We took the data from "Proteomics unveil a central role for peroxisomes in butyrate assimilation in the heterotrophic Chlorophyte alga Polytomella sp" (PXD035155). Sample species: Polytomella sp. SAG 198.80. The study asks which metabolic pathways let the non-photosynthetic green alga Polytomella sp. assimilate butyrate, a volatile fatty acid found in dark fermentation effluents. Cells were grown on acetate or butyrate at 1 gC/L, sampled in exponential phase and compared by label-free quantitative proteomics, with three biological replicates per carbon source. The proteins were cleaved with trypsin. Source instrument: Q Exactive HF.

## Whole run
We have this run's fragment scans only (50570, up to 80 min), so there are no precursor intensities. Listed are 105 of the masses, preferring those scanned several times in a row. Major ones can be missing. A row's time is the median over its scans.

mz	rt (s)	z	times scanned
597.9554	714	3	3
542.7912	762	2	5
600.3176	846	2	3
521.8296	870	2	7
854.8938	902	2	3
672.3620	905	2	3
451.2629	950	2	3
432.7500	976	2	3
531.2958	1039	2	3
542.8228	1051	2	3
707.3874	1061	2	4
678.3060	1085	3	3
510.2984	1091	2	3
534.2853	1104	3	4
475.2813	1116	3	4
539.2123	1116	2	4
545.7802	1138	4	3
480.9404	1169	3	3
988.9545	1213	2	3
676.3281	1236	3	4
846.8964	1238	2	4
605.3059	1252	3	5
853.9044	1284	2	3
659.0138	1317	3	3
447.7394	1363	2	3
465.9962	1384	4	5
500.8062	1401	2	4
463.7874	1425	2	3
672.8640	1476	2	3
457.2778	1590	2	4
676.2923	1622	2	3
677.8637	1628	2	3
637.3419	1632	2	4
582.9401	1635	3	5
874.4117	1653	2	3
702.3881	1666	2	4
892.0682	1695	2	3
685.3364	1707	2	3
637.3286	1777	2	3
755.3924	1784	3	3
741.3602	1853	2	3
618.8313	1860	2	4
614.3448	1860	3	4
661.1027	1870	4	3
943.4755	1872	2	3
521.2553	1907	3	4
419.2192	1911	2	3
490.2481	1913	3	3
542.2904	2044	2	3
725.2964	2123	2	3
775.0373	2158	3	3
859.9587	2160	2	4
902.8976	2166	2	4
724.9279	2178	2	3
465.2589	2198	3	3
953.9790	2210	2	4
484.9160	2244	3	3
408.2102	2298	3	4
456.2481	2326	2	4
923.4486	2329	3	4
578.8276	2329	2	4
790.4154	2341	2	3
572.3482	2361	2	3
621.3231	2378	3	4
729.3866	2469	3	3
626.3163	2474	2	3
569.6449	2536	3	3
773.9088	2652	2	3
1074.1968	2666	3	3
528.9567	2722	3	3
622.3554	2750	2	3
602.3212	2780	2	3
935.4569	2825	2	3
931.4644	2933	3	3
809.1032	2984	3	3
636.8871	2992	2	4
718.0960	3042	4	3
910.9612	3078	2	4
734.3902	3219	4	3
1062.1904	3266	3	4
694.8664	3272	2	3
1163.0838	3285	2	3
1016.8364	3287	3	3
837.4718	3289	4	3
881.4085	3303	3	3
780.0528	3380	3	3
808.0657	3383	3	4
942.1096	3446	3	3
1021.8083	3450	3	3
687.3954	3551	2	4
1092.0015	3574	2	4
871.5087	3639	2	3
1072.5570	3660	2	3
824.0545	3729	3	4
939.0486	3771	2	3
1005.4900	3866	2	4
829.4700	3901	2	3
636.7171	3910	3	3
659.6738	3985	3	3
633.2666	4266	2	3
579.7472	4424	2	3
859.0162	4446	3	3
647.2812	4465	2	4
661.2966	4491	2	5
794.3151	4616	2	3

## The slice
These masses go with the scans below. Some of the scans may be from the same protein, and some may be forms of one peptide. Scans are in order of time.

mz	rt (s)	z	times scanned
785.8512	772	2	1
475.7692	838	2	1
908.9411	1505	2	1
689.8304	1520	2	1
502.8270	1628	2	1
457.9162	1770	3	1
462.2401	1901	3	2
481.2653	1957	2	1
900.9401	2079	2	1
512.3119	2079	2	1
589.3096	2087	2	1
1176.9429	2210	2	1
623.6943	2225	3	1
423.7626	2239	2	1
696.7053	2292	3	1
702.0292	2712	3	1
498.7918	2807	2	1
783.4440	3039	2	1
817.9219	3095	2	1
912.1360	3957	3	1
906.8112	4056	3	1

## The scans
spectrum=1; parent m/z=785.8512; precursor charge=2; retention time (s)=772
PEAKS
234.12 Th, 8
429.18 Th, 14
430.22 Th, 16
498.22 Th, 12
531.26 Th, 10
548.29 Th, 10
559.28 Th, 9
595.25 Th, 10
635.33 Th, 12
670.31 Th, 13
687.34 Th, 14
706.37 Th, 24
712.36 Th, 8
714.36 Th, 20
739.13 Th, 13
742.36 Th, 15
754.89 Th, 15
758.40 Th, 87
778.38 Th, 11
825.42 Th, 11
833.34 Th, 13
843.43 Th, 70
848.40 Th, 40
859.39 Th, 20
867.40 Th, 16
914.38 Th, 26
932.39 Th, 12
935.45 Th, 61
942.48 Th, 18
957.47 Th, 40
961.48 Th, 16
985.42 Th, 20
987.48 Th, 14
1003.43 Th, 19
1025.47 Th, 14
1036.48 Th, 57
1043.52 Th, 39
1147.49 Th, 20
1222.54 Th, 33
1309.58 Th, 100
Call: NFSGETSGSMNAGGVR
Est. probability: 90%
Other possibilities: none
Protein: tRNA pseudouridine synthase (PPAR00522_LOCUS3856, A0A7S0URX1, Polytomella parva)
Fragment assignments:
mz,ion
234.12,a2
848.40,y9
935.45,y10
1036.48,y11
1222.54,y13
1309.58,y14

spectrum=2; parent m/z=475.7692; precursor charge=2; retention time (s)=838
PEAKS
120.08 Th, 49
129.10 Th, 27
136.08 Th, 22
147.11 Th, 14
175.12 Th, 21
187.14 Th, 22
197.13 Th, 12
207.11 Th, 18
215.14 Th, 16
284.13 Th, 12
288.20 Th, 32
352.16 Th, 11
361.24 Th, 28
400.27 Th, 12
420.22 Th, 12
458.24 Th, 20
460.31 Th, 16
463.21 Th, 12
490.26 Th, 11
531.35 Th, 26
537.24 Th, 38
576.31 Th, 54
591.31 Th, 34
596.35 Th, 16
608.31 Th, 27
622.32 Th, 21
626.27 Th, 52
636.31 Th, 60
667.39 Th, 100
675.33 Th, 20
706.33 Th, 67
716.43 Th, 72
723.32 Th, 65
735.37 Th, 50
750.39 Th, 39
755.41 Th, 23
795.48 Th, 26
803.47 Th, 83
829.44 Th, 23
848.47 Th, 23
Call: FSGQAVTIK
Est. probability: 99%
Other possibilities: none
Protein: 4-hydroxy-4-methyl-2-oxoglutarate aldolase (PPAR00522_LOCUS21019, A0A7S0VJ91, Polytomella parva)
Fragment assignments:
mz,ion
120.08,Imm-F
129.10,y1-H2O
147.11,y1
207.11,a2
361.24,y3
460.31,y4
531.35,y5
716.43,y7
803.47,y8
Another precursor seems to contribute: GQVHDVVLVGGSTR [z=3] - y1 175.12, y4 420.22, b5 537.24, y6 576.31, b6 636.31, b7 735.37

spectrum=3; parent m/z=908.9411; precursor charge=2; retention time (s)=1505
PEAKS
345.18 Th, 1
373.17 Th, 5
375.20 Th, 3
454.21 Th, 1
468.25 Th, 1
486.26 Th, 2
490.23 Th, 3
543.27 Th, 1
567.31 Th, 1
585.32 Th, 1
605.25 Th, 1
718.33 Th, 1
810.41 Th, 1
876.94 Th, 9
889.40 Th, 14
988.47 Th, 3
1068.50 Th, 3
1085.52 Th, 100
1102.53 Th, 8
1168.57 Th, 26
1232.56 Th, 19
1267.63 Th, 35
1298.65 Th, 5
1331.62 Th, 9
Call: ATAEIVM(+15.99)PVGNLDDEAR
Est. probability: 99%
Other possibilities: none
Protein: Fatty acid desaturase domain-containing protein (PPAR00522_LOCUS2161, A0A7S0YAH9, Polytomella parva)
Fragment assignments:
mz,ion
345.18,a4
373.17,b4
375.20,y3
468.25,b5-H2O
486.26,b5
490.23,y4
543.27,y10^2
567.31,b6-H2O
585.32,b6
605.25,y5
718.33,y6
889.40,y8
988.47,y9
1068.50,y10-NH3
1085.52,y10
1168.57,y11-CH4SO
1232.56,y11
1267.63,y12-CH4SO
1331.62,y12

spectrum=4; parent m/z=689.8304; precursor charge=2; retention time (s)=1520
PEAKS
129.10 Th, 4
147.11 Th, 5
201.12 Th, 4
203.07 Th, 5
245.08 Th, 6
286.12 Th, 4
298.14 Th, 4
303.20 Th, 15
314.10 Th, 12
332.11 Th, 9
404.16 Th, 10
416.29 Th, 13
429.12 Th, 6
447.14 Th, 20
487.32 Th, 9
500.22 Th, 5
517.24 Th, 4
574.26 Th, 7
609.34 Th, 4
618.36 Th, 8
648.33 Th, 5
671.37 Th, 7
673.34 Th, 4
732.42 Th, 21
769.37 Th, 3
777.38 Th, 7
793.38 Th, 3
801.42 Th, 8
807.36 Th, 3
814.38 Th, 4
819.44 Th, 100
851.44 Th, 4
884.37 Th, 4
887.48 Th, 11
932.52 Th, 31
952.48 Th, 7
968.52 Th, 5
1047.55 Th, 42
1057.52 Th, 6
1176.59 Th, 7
Call: DSEDISNMAIGVK
Est. probability: 99%
Other possibilities: none
Protein: 4-hydroxy-4-methyl-2-oxoglutarate aldolase (PPAR00522_LOCUS21019, A0A7S0VJ91, Polytomella parva)
Fragment assignments:
mz,ion
129.10,y1-H2O
147.11,y1
201.12,IS internal
203.07,b2
245.08,ED internal
303.20,y3
314.10,b3-H2O
332.11,b3
404.16,SNMA internal
416.29,y4
429.12,b4-H2O
447.14,b4
487.32,y5
618.36,y6
819.44,y8
932.52,y9
1047.55,y10
1176.59,y11

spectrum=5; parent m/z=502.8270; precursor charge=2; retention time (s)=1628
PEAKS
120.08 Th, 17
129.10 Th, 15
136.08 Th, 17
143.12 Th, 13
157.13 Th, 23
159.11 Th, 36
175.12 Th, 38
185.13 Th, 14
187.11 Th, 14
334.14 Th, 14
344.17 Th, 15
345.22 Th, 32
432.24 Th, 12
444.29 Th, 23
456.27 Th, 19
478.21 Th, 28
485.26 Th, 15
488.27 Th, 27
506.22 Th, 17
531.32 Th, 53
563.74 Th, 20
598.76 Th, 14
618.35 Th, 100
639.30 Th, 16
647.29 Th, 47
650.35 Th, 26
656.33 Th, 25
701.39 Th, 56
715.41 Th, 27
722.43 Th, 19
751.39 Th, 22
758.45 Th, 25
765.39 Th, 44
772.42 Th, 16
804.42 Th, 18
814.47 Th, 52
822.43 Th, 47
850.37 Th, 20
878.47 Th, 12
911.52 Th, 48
Call: unknown

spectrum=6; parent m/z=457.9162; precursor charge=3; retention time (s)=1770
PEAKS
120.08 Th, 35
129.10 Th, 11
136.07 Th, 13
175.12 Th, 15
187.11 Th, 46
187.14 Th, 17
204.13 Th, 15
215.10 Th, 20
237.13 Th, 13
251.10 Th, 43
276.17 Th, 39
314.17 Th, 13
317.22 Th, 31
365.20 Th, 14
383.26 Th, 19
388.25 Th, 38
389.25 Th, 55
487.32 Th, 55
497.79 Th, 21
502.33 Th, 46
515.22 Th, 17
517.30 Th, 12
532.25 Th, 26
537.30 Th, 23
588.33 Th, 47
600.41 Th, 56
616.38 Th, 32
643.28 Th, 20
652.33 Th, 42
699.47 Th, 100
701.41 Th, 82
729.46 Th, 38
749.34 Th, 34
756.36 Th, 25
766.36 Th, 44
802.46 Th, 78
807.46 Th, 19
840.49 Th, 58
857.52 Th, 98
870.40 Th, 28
Call: DYVHQLNLITR
Est. probability: 99%
Other possibilities: none
Protein: Mitogen-activated protein kinase (PPAR00522_LOCUS16205, A0A7S0VBZ4, Polytomella parva)
Fragment assignments:
mz,ion
136.07,Imm-Y
175.12,y1
251.10,a2
276.17,y2
389.25,y3
497.79,y8^2
502.33,y4
515.22,b4
616.38,y5
643.28,b5
729.46,y6
756.36,b6
840.49,y7-NH3
857.52,y7
870.40,b7

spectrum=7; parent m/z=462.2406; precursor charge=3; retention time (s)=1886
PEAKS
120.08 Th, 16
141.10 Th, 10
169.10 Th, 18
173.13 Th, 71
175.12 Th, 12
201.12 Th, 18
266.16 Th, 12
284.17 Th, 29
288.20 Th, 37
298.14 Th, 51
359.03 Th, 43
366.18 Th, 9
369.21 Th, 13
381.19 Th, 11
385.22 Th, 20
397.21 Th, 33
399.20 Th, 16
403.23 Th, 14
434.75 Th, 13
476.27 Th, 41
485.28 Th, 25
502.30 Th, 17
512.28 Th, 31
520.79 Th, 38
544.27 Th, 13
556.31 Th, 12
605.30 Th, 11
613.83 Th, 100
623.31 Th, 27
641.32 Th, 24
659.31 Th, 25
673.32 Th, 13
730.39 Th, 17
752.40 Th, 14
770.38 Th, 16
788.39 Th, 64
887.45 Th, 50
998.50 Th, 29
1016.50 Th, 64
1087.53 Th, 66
Call: SLPAEVFELDHK
Est. probability: 99%
Other possibilities: none
Protein: Fatty acid desaturase domain-containing protein (PPAR00522_LOCUS2161, A0A7S0YAH9, Polytomella parva)
Fragment assignments:
mz,ion
120.08,Imm-F
141.10,PA-CO internal
169.10,PA internal
173.13,a2
201.12,b2
266.16,y2-H2O
284.17,y2
298.14,PAE internal
366.18,LDH internal
369.21,b4
381.19,y3-H2O
397.21,PAEV internal
399.20,y3
512.28,y4
544.27,y9^2
623.31,y5-H2O
641.32,y5
673.32,PAEVFE internal
770.38,y6-H2O
788.39,y6
887.45,y7
998.50,y8-H2O
1016.50,y8
1087.53,y9

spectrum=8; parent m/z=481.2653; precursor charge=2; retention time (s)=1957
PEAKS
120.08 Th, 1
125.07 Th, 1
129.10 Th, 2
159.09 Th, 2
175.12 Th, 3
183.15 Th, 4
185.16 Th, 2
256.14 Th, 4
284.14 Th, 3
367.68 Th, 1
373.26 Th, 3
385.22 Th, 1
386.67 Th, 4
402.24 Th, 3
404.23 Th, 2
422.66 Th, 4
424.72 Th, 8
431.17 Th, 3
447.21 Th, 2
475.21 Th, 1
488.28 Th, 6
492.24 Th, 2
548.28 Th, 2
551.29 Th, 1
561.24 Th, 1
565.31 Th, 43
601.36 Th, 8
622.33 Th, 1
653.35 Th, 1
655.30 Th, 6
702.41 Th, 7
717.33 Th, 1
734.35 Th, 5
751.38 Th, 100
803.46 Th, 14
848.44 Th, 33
Call: IPWYNLR
Est. probability: 99%
Other possibilities: none
Protein: Fatty acid desaturase domain-containing protein (PPAR00522_LOCUS2161, A0A7S0YAH9, Polytomella parva)
Fragment assignments:
mz,ion
159.09,Imm-W
175.12,y1
183.15,a2
256.14,PW-CO internal
284.14,PW internal
367.68,y5-NH3^2
385.22,y3-NH3
402.24,y3
424.72,y6^2
548.28,y4-NH3
561.24,PWYN internal
565.31,y4
734.35,y5-NH3
751.38,y5
848.44,y6

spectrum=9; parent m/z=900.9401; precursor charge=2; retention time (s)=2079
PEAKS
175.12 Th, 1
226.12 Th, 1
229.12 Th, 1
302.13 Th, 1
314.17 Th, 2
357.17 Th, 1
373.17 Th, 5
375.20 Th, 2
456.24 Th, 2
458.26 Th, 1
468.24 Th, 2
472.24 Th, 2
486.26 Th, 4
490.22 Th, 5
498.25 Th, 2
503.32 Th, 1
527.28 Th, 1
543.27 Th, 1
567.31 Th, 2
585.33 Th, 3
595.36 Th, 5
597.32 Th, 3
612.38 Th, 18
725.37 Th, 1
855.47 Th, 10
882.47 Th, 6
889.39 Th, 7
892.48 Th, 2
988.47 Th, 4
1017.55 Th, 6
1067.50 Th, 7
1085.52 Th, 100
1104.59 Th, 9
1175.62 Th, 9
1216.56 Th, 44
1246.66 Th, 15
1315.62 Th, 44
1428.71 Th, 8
Relative to scan 3, the neutral mass is about 16.00 Da lighter. Shared peaks include that scan's b5, b6, y3, y4, y8, y9, y10 and y10^2. Shifted by that mass: scan 3's y11 to 1216.56, y12 to 1315.62.
Call: ATAEIVMPVGNLDDEAR
Est. probability: 99%
Other possibilities: none
Protein: Fatty acid desaturase domain-containing protein (PPAR00522_LOCUS2161, A0A7S0YAH9, Polytomella parva)
Fragment assignments:
mz,ion
175.12,y1
226.12,b3-H2O
302.13,TAE internal
314.17,AEI internal
373.17,b4
375.20,y3
468.24,b5-H2O
486.26,b5
490.22,y4
543.27,y10^2
567.31,b6-H2O
585.33,b6
889.39,y8
988.47,y9
1067.50,y10-H2O
1085.52,y10
1216.56,y11
1315.62,y12
1428.71,y13
Another precursor seems to contribute: VEVAGVAASGASAEVTAALK [z=2] - b2 229.12, b5 456.24, y5 503.32, y12 1104.59, y13 1175.62, y14 1246.66

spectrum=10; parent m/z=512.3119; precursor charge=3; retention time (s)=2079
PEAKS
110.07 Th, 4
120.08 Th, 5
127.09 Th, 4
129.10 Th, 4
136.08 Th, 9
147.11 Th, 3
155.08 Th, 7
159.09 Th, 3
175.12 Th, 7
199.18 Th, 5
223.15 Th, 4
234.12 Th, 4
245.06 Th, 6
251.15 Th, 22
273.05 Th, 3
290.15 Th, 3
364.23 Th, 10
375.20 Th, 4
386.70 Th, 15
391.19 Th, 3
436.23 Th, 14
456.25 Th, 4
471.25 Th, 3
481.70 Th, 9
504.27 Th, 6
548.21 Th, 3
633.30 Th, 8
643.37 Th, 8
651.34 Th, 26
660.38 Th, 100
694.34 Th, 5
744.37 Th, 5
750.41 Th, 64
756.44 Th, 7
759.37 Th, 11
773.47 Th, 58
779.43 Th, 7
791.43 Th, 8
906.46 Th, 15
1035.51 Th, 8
Call: not identified

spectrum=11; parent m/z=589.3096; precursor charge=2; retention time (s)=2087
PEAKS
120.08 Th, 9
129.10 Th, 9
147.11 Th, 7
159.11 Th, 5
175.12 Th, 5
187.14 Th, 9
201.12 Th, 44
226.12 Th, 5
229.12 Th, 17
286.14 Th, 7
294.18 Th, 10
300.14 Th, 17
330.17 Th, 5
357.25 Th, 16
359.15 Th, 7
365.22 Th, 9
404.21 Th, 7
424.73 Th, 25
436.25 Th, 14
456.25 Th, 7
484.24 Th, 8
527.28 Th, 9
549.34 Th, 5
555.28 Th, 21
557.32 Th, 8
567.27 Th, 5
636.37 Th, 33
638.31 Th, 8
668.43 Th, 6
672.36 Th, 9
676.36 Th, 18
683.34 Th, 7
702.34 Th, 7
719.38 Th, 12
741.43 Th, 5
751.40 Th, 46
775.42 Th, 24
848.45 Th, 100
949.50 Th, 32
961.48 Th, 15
Call: DITPDSLAAFK
Est. probability: 99%
Other possibilities: none
Protein: Acetyltransferase component of pyruvate dehydrogenase complex (PPAR00522_LOCUS18700, A0A7S0YMC2, Polytomella parva)
Fragment assignments:
mz,ion
120.08,Imm-F
129.10,y1-H2O
147.11,y1
201.12,a2
229.12,b2
294.18,y2
330.17,b3
365.22,y3
424.73,y8^2
436.25,y4
484.24,PDSLA internal
549.34,y5
555.28,PDSLAA internal
636.37,y6
751.40,y7
848.45,y8
949.50,y9

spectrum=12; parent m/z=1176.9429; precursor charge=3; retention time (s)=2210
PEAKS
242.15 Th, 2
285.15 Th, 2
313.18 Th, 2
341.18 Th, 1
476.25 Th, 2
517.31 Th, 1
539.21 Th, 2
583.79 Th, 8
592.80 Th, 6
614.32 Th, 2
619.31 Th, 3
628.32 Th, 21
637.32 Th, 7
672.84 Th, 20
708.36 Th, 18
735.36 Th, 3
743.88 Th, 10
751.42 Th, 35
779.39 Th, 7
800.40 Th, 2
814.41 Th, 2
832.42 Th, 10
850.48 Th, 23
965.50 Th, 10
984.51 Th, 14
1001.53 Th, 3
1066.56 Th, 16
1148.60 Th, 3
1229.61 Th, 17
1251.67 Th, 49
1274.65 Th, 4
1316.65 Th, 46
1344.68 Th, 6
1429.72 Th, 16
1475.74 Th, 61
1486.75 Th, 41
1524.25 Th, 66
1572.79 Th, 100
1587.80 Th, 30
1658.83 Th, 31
Call: AAVAAPPPPSPASTPATTAAAAATGLSYTDVPHTQIR selected as M+1
Est. probability: 90%
Other possibilities: none
Protein: Acetyltransferase component of pyruvate dehydrogenase complex (PPAR00522_LOCUS18700, A0A7S0YMC2, Polytomella parva)
Fragment assignments:
mz,ion
242.15,b3
285.15,AAAA internal
313.18,b4
517.31,y4
735.36,y13-NH3^2
743.88,y13^2
751.42,y6
850.48,y7
965.50,y8
1066.56,y9
1148.60,y23-NH3^2
1229.61,y10
1316.65,y11
1429.72,y12
1475.74,y30^2
1486.75,y13
1524.25,y31^2
1572.79,y32^2
1587.80,y14
1658.83,y15

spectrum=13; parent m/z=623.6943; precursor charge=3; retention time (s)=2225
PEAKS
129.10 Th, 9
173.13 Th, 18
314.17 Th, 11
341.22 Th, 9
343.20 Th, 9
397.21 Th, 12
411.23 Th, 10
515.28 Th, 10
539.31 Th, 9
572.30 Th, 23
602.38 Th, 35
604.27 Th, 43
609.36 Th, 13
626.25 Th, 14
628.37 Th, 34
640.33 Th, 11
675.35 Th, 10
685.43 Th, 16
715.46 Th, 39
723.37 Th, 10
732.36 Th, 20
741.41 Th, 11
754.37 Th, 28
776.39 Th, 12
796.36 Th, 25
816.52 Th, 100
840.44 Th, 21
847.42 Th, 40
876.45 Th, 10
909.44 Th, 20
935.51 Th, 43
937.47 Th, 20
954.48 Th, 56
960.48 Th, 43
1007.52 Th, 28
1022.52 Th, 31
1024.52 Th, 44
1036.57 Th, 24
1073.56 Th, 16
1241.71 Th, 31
Call: SIGKELPDNVTLTQIIK
Est. probability: 90%
Other possibilities: none
Protein: Fatty acid desaturase domain-containing protein (PPAR00522_LOCUS2161, A0A7S0YAH9, Polytomella parva)
Fragment assignments:
mz,ion
129.10,y1-H2O
173.13,a2
343.20,LTQ internal
515.28,b5
602.38,y5
628.37,b6
640.33,PDNVTL internal
715.46,y6
816.52,y7
840.44,b8
937.47,b9-NH3
954.48,b9
1241.71,y11

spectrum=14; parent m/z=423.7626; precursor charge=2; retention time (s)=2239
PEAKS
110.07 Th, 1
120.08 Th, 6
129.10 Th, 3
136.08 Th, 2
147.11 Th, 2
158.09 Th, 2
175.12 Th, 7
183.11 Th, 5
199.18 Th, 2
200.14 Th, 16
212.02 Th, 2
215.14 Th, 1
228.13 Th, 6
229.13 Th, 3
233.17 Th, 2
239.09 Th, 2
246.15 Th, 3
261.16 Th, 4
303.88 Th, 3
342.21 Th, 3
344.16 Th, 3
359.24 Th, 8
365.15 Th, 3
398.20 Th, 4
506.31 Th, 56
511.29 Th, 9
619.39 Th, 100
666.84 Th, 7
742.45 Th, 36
Call: NLLFLAR
Est. probability: 99%
Other possibilities: none
Protein: ELMO domain-containing protein (PPAR00522_LOCUS22401, A0A7S0VQS0, Polytomella parva)
Fragment assignments:
mz,ion
120.08,Imm-F
158.09,y1-NH3
175.12,y1
200.14,a2
228.13,b2
229.13,y2-NH3
233.17,LF-CO internal
246.15,y2
261.16,LF internal
342.21,y3-NH3
359.24,y3
506.31,y4
619.39,y5

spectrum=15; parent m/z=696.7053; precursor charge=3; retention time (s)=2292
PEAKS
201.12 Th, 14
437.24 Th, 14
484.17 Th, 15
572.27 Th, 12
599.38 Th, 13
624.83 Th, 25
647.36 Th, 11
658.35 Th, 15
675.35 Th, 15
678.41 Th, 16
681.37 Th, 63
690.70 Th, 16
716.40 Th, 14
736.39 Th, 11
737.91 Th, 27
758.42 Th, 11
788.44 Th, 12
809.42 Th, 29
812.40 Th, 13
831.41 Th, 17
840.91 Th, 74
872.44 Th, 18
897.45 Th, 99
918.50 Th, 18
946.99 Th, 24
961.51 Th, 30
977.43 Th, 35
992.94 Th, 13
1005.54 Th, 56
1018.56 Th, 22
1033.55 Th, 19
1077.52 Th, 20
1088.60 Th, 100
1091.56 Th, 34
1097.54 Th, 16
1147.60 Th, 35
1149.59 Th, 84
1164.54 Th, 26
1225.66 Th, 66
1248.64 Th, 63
Call: QNEELLLTEGVRPVFTDK
Est. probability: 90%
Other possibilities: none
Protein: Clp ATPase C-terminal domain-containing protein (PPAR00522_LOCUS17957, A0A7S0YNU9, Polytomella parva)
Fragment assignments:
mz,ion
484.17,b4-NH3
624.83,y11^2
681.37,y12^2
690.70,precursor-H2O^3
737.91,y13^2
1018.56,y9
1147.60,y10
1248.64,y11

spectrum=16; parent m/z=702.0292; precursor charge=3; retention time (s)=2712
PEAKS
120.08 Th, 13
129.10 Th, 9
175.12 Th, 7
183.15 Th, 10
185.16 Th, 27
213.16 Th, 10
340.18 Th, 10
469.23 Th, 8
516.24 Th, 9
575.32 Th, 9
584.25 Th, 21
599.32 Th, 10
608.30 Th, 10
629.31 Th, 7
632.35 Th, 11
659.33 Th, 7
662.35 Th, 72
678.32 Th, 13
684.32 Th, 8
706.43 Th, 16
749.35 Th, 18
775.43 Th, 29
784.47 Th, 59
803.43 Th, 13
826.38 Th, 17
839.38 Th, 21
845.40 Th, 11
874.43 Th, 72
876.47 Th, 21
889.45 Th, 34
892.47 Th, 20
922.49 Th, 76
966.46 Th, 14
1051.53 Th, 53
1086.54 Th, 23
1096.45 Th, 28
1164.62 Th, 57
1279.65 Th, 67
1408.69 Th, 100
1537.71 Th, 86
Call: VIGSPLEEDLEFISNDKAK
Est. probability: 99%
Other possibilities: none
Protein: Mitogen-activated protein kinase (PPAR00522_LOCUS16205, A0A7S0VBZ4, Polytomella parva)
Fragment assignments:
mz,ion
120.08,Imm-F
129.10,y1-H2O
185.16,a2
213.16,b2
340.18,PLE internal
575.32,y5
584.25,PLEED internal
662.35,y6
775.43,y7
874.43,y15^2
922.49,y8
1051.53,y9
1164.62,y10
1279.65,y11
1408.69,y12
1537.71,y13

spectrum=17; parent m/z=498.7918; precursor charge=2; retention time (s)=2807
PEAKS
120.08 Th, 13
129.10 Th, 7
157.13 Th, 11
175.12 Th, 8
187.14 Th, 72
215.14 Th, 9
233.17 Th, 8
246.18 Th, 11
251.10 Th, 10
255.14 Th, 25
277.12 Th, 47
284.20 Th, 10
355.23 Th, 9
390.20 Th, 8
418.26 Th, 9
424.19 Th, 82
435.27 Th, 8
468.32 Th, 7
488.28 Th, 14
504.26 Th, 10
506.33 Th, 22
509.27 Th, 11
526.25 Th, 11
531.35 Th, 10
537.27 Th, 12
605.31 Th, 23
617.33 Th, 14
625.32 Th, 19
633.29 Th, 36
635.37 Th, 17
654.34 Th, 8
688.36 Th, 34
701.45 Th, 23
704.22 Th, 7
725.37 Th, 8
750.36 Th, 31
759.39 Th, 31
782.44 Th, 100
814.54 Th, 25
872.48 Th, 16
Call: TLFEFIVK
Est. probability: 99%
Other possibilities: none
Protein: RNA cytidine acetyltransferase (PPAR00522_LOCUS20104, A0A7S0VLN3, Polytomella parva)
Fragment assignments:
mz,ion
120.08,Imm-F
129.10,y1-H2O
187.14,a2
215.14,b2
246.18,y2
390.20,LFE internal
424.19,FEF internal
506.33,y4
537.27,LFEF internal
635.37,y5
782.44,y6
Another precursor seems to contribute: LEDPAVLAAELAER [z=3] - y1 175.12, y4 488.28, b5 526.25, y5 617.33, b6 625.32, y6 688.36, y7 759.39, y8 872.48

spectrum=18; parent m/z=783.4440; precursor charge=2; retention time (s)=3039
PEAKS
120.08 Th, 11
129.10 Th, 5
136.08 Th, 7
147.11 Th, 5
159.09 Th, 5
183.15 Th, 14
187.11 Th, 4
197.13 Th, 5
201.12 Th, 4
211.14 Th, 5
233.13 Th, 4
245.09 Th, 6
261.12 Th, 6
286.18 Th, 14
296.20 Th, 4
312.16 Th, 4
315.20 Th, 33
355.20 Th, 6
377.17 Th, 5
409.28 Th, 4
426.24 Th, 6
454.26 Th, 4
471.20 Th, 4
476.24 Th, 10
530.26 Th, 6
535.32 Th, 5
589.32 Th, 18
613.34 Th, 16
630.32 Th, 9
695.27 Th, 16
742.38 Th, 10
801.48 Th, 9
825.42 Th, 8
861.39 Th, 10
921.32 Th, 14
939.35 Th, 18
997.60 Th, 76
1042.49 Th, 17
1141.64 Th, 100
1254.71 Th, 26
Call: DVPIGSPVLVLVDDK
Est. probability: 99%
Other possibilities: none
Protein: Acetyltransferase component of pyruvate dehydrogenase complex (PPAR00522_LOCUS18700, A0A7S0YMC2, Polytomella parva)
Fragment assignments:
mz,ion
129.10,y1-H2O
147.11,y1
183.15,PI-CO internal
187.11,a2
197.13,VP internal
211.14,PI internal
312.16,b3
355.20,PIGS internal
377.17,y3
409.28,PVLV internal
476.24,y4
589.32,y5
801.48,y7
997.60,y9
1141.64,y11
1254.71,y12

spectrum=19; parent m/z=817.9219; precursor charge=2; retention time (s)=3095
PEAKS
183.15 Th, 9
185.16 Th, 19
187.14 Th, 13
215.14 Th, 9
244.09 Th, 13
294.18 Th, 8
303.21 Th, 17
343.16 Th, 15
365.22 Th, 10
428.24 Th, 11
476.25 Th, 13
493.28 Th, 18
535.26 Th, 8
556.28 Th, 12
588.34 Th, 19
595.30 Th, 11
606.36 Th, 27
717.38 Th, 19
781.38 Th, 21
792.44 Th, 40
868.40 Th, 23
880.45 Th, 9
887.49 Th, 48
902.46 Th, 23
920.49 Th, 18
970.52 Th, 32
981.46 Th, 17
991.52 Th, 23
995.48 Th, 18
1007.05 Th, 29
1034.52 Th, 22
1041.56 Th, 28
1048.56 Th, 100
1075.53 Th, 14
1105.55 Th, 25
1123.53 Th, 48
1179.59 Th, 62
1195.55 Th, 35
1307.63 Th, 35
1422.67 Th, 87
Call: VIDGAMGAQWLQAFK
Est. probability: 99%
Other possibilities: none
Protein: Acetyltransferase component of pyruvate dehydrogenase complex (PPAR00522_LOCUS18700, A0A7S0YMC2, Polytomella parva)
Fragment assignments:
mz,ion
185.16,a2
244.09,DGA internal
294.18,y2
365.22,y3
476.25,y4-NH3
493.28,y4
556.28,QWLQ internal
606.36,y5
792.44,y6
920.49,y7
991.52,y8
1048.56,y9
1179.59,y10
1307.63,y12
1422.67,y13

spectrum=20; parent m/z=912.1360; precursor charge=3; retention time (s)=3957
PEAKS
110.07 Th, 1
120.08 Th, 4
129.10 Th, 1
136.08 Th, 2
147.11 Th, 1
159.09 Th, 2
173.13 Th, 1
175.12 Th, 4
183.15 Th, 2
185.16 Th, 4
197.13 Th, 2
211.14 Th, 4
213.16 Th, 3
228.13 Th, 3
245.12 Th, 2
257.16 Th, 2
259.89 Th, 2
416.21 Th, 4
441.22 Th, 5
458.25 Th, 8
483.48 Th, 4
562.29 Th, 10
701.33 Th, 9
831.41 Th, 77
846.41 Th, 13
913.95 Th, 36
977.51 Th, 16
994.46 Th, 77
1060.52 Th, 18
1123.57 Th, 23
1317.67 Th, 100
Call: LVEDIVGHIM(+15.99)FFPLIYPFEPWR
Est. probability: 90%
Other possibilities: none
Protein: Fatty acid desaturase domain-containing protein (PPAR00522_LOCUS2161, A0A7S0YAH9, Polytomella parva)
Fragment assignments:
mz,ion
110.07,Imm-H
120.08,Imm-F
136.08,Imm-Y
159.09,Imm-W
175.12,y1
183.15,PL-CO internal
185.16,a2
211.14,PL internal
213.16,b2
416.21,y6^2
441.22,y3-NH3
458.25,y3
562.29,b10^2
831.41,y6
994.46,y7
1123.57,b10

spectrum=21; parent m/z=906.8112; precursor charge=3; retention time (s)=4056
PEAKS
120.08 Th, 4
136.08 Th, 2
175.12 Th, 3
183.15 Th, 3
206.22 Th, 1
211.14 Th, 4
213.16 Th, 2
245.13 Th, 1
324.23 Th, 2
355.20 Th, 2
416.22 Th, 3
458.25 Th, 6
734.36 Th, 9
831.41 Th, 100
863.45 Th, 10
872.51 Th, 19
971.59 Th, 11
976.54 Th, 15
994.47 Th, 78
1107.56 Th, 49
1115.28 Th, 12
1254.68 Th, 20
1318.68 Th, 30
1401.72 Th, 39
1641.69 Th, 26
Relative to scan 20, this peptide measures about 15.97 Da lighter. The peaks in common include that scan's b2, y1, y3, y6, y6^2 and y7.
Call: LVEDIVGHIMFFPLIYPFEPWR
Est. probability: 99%
Other possibilities: none
Protein: Fatty acid desaturase domain-containing protein (PPAR00522_LOCUS2161, A0A7S0YAH9, Polytomella parva)
Fragment assignments:
mz,ion
120.08,Imm-F
136.08,Imm-Y
175.12,y1
183.15,PL-CO internal
211.14,PL internal
213.16,b2
245.13,IM internal
324.23,PLI internal
416.22,y6^2
458.25,y3
734.36,y5
831.41,y6
863.45,b8
976.54,b9
994.47,y7
1107.56,y8
1254.68,b11
1401.72,b12

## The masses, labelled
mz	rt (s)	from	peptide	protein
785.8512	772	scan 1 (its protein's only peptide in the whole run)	NFSGETSGSMNAGGVR	tRNA pseudouridine synthase (A0A7S0URX1) (rests on one peptide)
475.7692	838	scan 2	FSGQAVTIK	4-hydroxy-4-methyl-2-oxoglutarate aldolase (A0A7S0VJ91)
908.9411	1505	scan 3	ATAEIVM(+15.99)PVGNLDDEAR	Fatty acid desaturase domain-containing protein (A0A7S0YAH9)
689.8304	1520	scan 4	DSEDISNMAIGVK	4-hydroxy-4-methyl-2-oxoglutarate aldolase (A0A7S0VJ91)
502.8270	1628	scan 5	unassigned	-
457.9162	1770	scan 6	DYVHQLNLITR	Mitogen-activated protein kinase (A0A7S0VBZ4)
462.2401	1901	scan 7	SLPAEVFELDHK	Fatty acid desaturase domain-containing protein (A0A7S0YAH9)
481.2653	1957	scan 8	IPWYNLR	Fatty acid desaturase domain-containing protein (A0A7S0YAH9)
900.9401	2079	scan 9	ATAEIVMPVGNLDDEAR	Fatty acid desaturase domain-containing protein (A0A7S0YAH9)
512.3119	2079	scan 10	unassigned	-
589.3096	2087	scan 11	DITPDSLAAFK	Acetyltransferase component of pyruvate dehydrogenase complex (A0A7S0YMC2)
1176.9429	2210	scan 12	AAVAAPPPPSPASTPATTAAAAATGLSYTDVPHTQIR selected as M+1	Acetyltransferase component of pyruvate dehydrogenase complex (A0A7S0YMC2)
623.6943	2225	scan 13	SIGKELPDNVTLTQIIK	Fatty acid desaturase domain-containing protein (A0A7S0YAH9)
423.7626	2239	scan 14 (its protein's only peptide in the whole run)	NLLFLAR	ELMO domain-containing protein (A0A7S0VQS0) (rests on one peptide)
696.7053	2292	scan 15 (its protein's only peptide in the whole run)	QNEELLLTEGVRPVFTDK	Clp ATPase C-terminal domain-containing protein (A0A7S0YNU9) (rests on one peptide)
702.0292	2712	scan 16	VIGSPLEEDLEFISNDKAK	Mitogen-activated protein kinase (A0A7S0VBZ4)
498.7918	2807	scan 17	TLFEFIVK	RNA cytidine acetyltransferase (A0A7S0VLN3)
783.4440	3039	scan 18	DVPIGSPVLVLVDDK	Acetyltransferase component of pyruvate dehydrogenase complex (A0A7S0YMC2)
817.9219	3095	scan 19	VIDGAMGAQWLQAFK	Acetyltransferase component of pyruvate dehydrogenase complex (A0A7S0YMC2)
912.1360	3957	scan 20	LVEDIVGHIM(+15.99)FFPLIYPFEPWR	Fatty acid desaturase domain-containing protein (A0A7S0YAH9)
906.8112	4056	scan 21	LVEDIVGHIMFFPLIYPFEPWR	Fatty acid desaturase domain-containing protein (A0A7S0YAH9)

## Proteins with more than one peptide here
- Scans 2 and 4: 2 peptides of 4-hydroxy-4-methyl-2-oxoglutarate aldolase (PPAR00522_LOCUS21019, A0A7S0VJ91, Polytomella parva). These scans cover residues 45-53 and 112-124 of its 174 residues.
- Scans 3, 7, 8, 9, 13, 20 and 21: 5 peptides of Fatty acid desaturase domain-containing protein (PPAR00522_LOCUS2161, A0A7S0YAH9, Polytomella parva). These scans cover residues 46-62, 73-101, 160-181 and 351-357 of its 420 residues.
- Scans 6 and 16: 2 peptides of Mitogen-activated protein kinase (PPAR00522_LOCUS16205, A0A7S0VBZ4, Polytomella parva). These scans cover residues 253-282 of its 632 residues.
- Scans 11, 12, 18 and 19: 4 peptides of Acetyltransferase component of pyruvate dehydrogenase complex (PPAR00522_LOCUS18700, A0A7S0YMC2, Polytomella parva). These scans cover residues 230-244, 252-262, 347-383 and 585-599 of its 610 residues.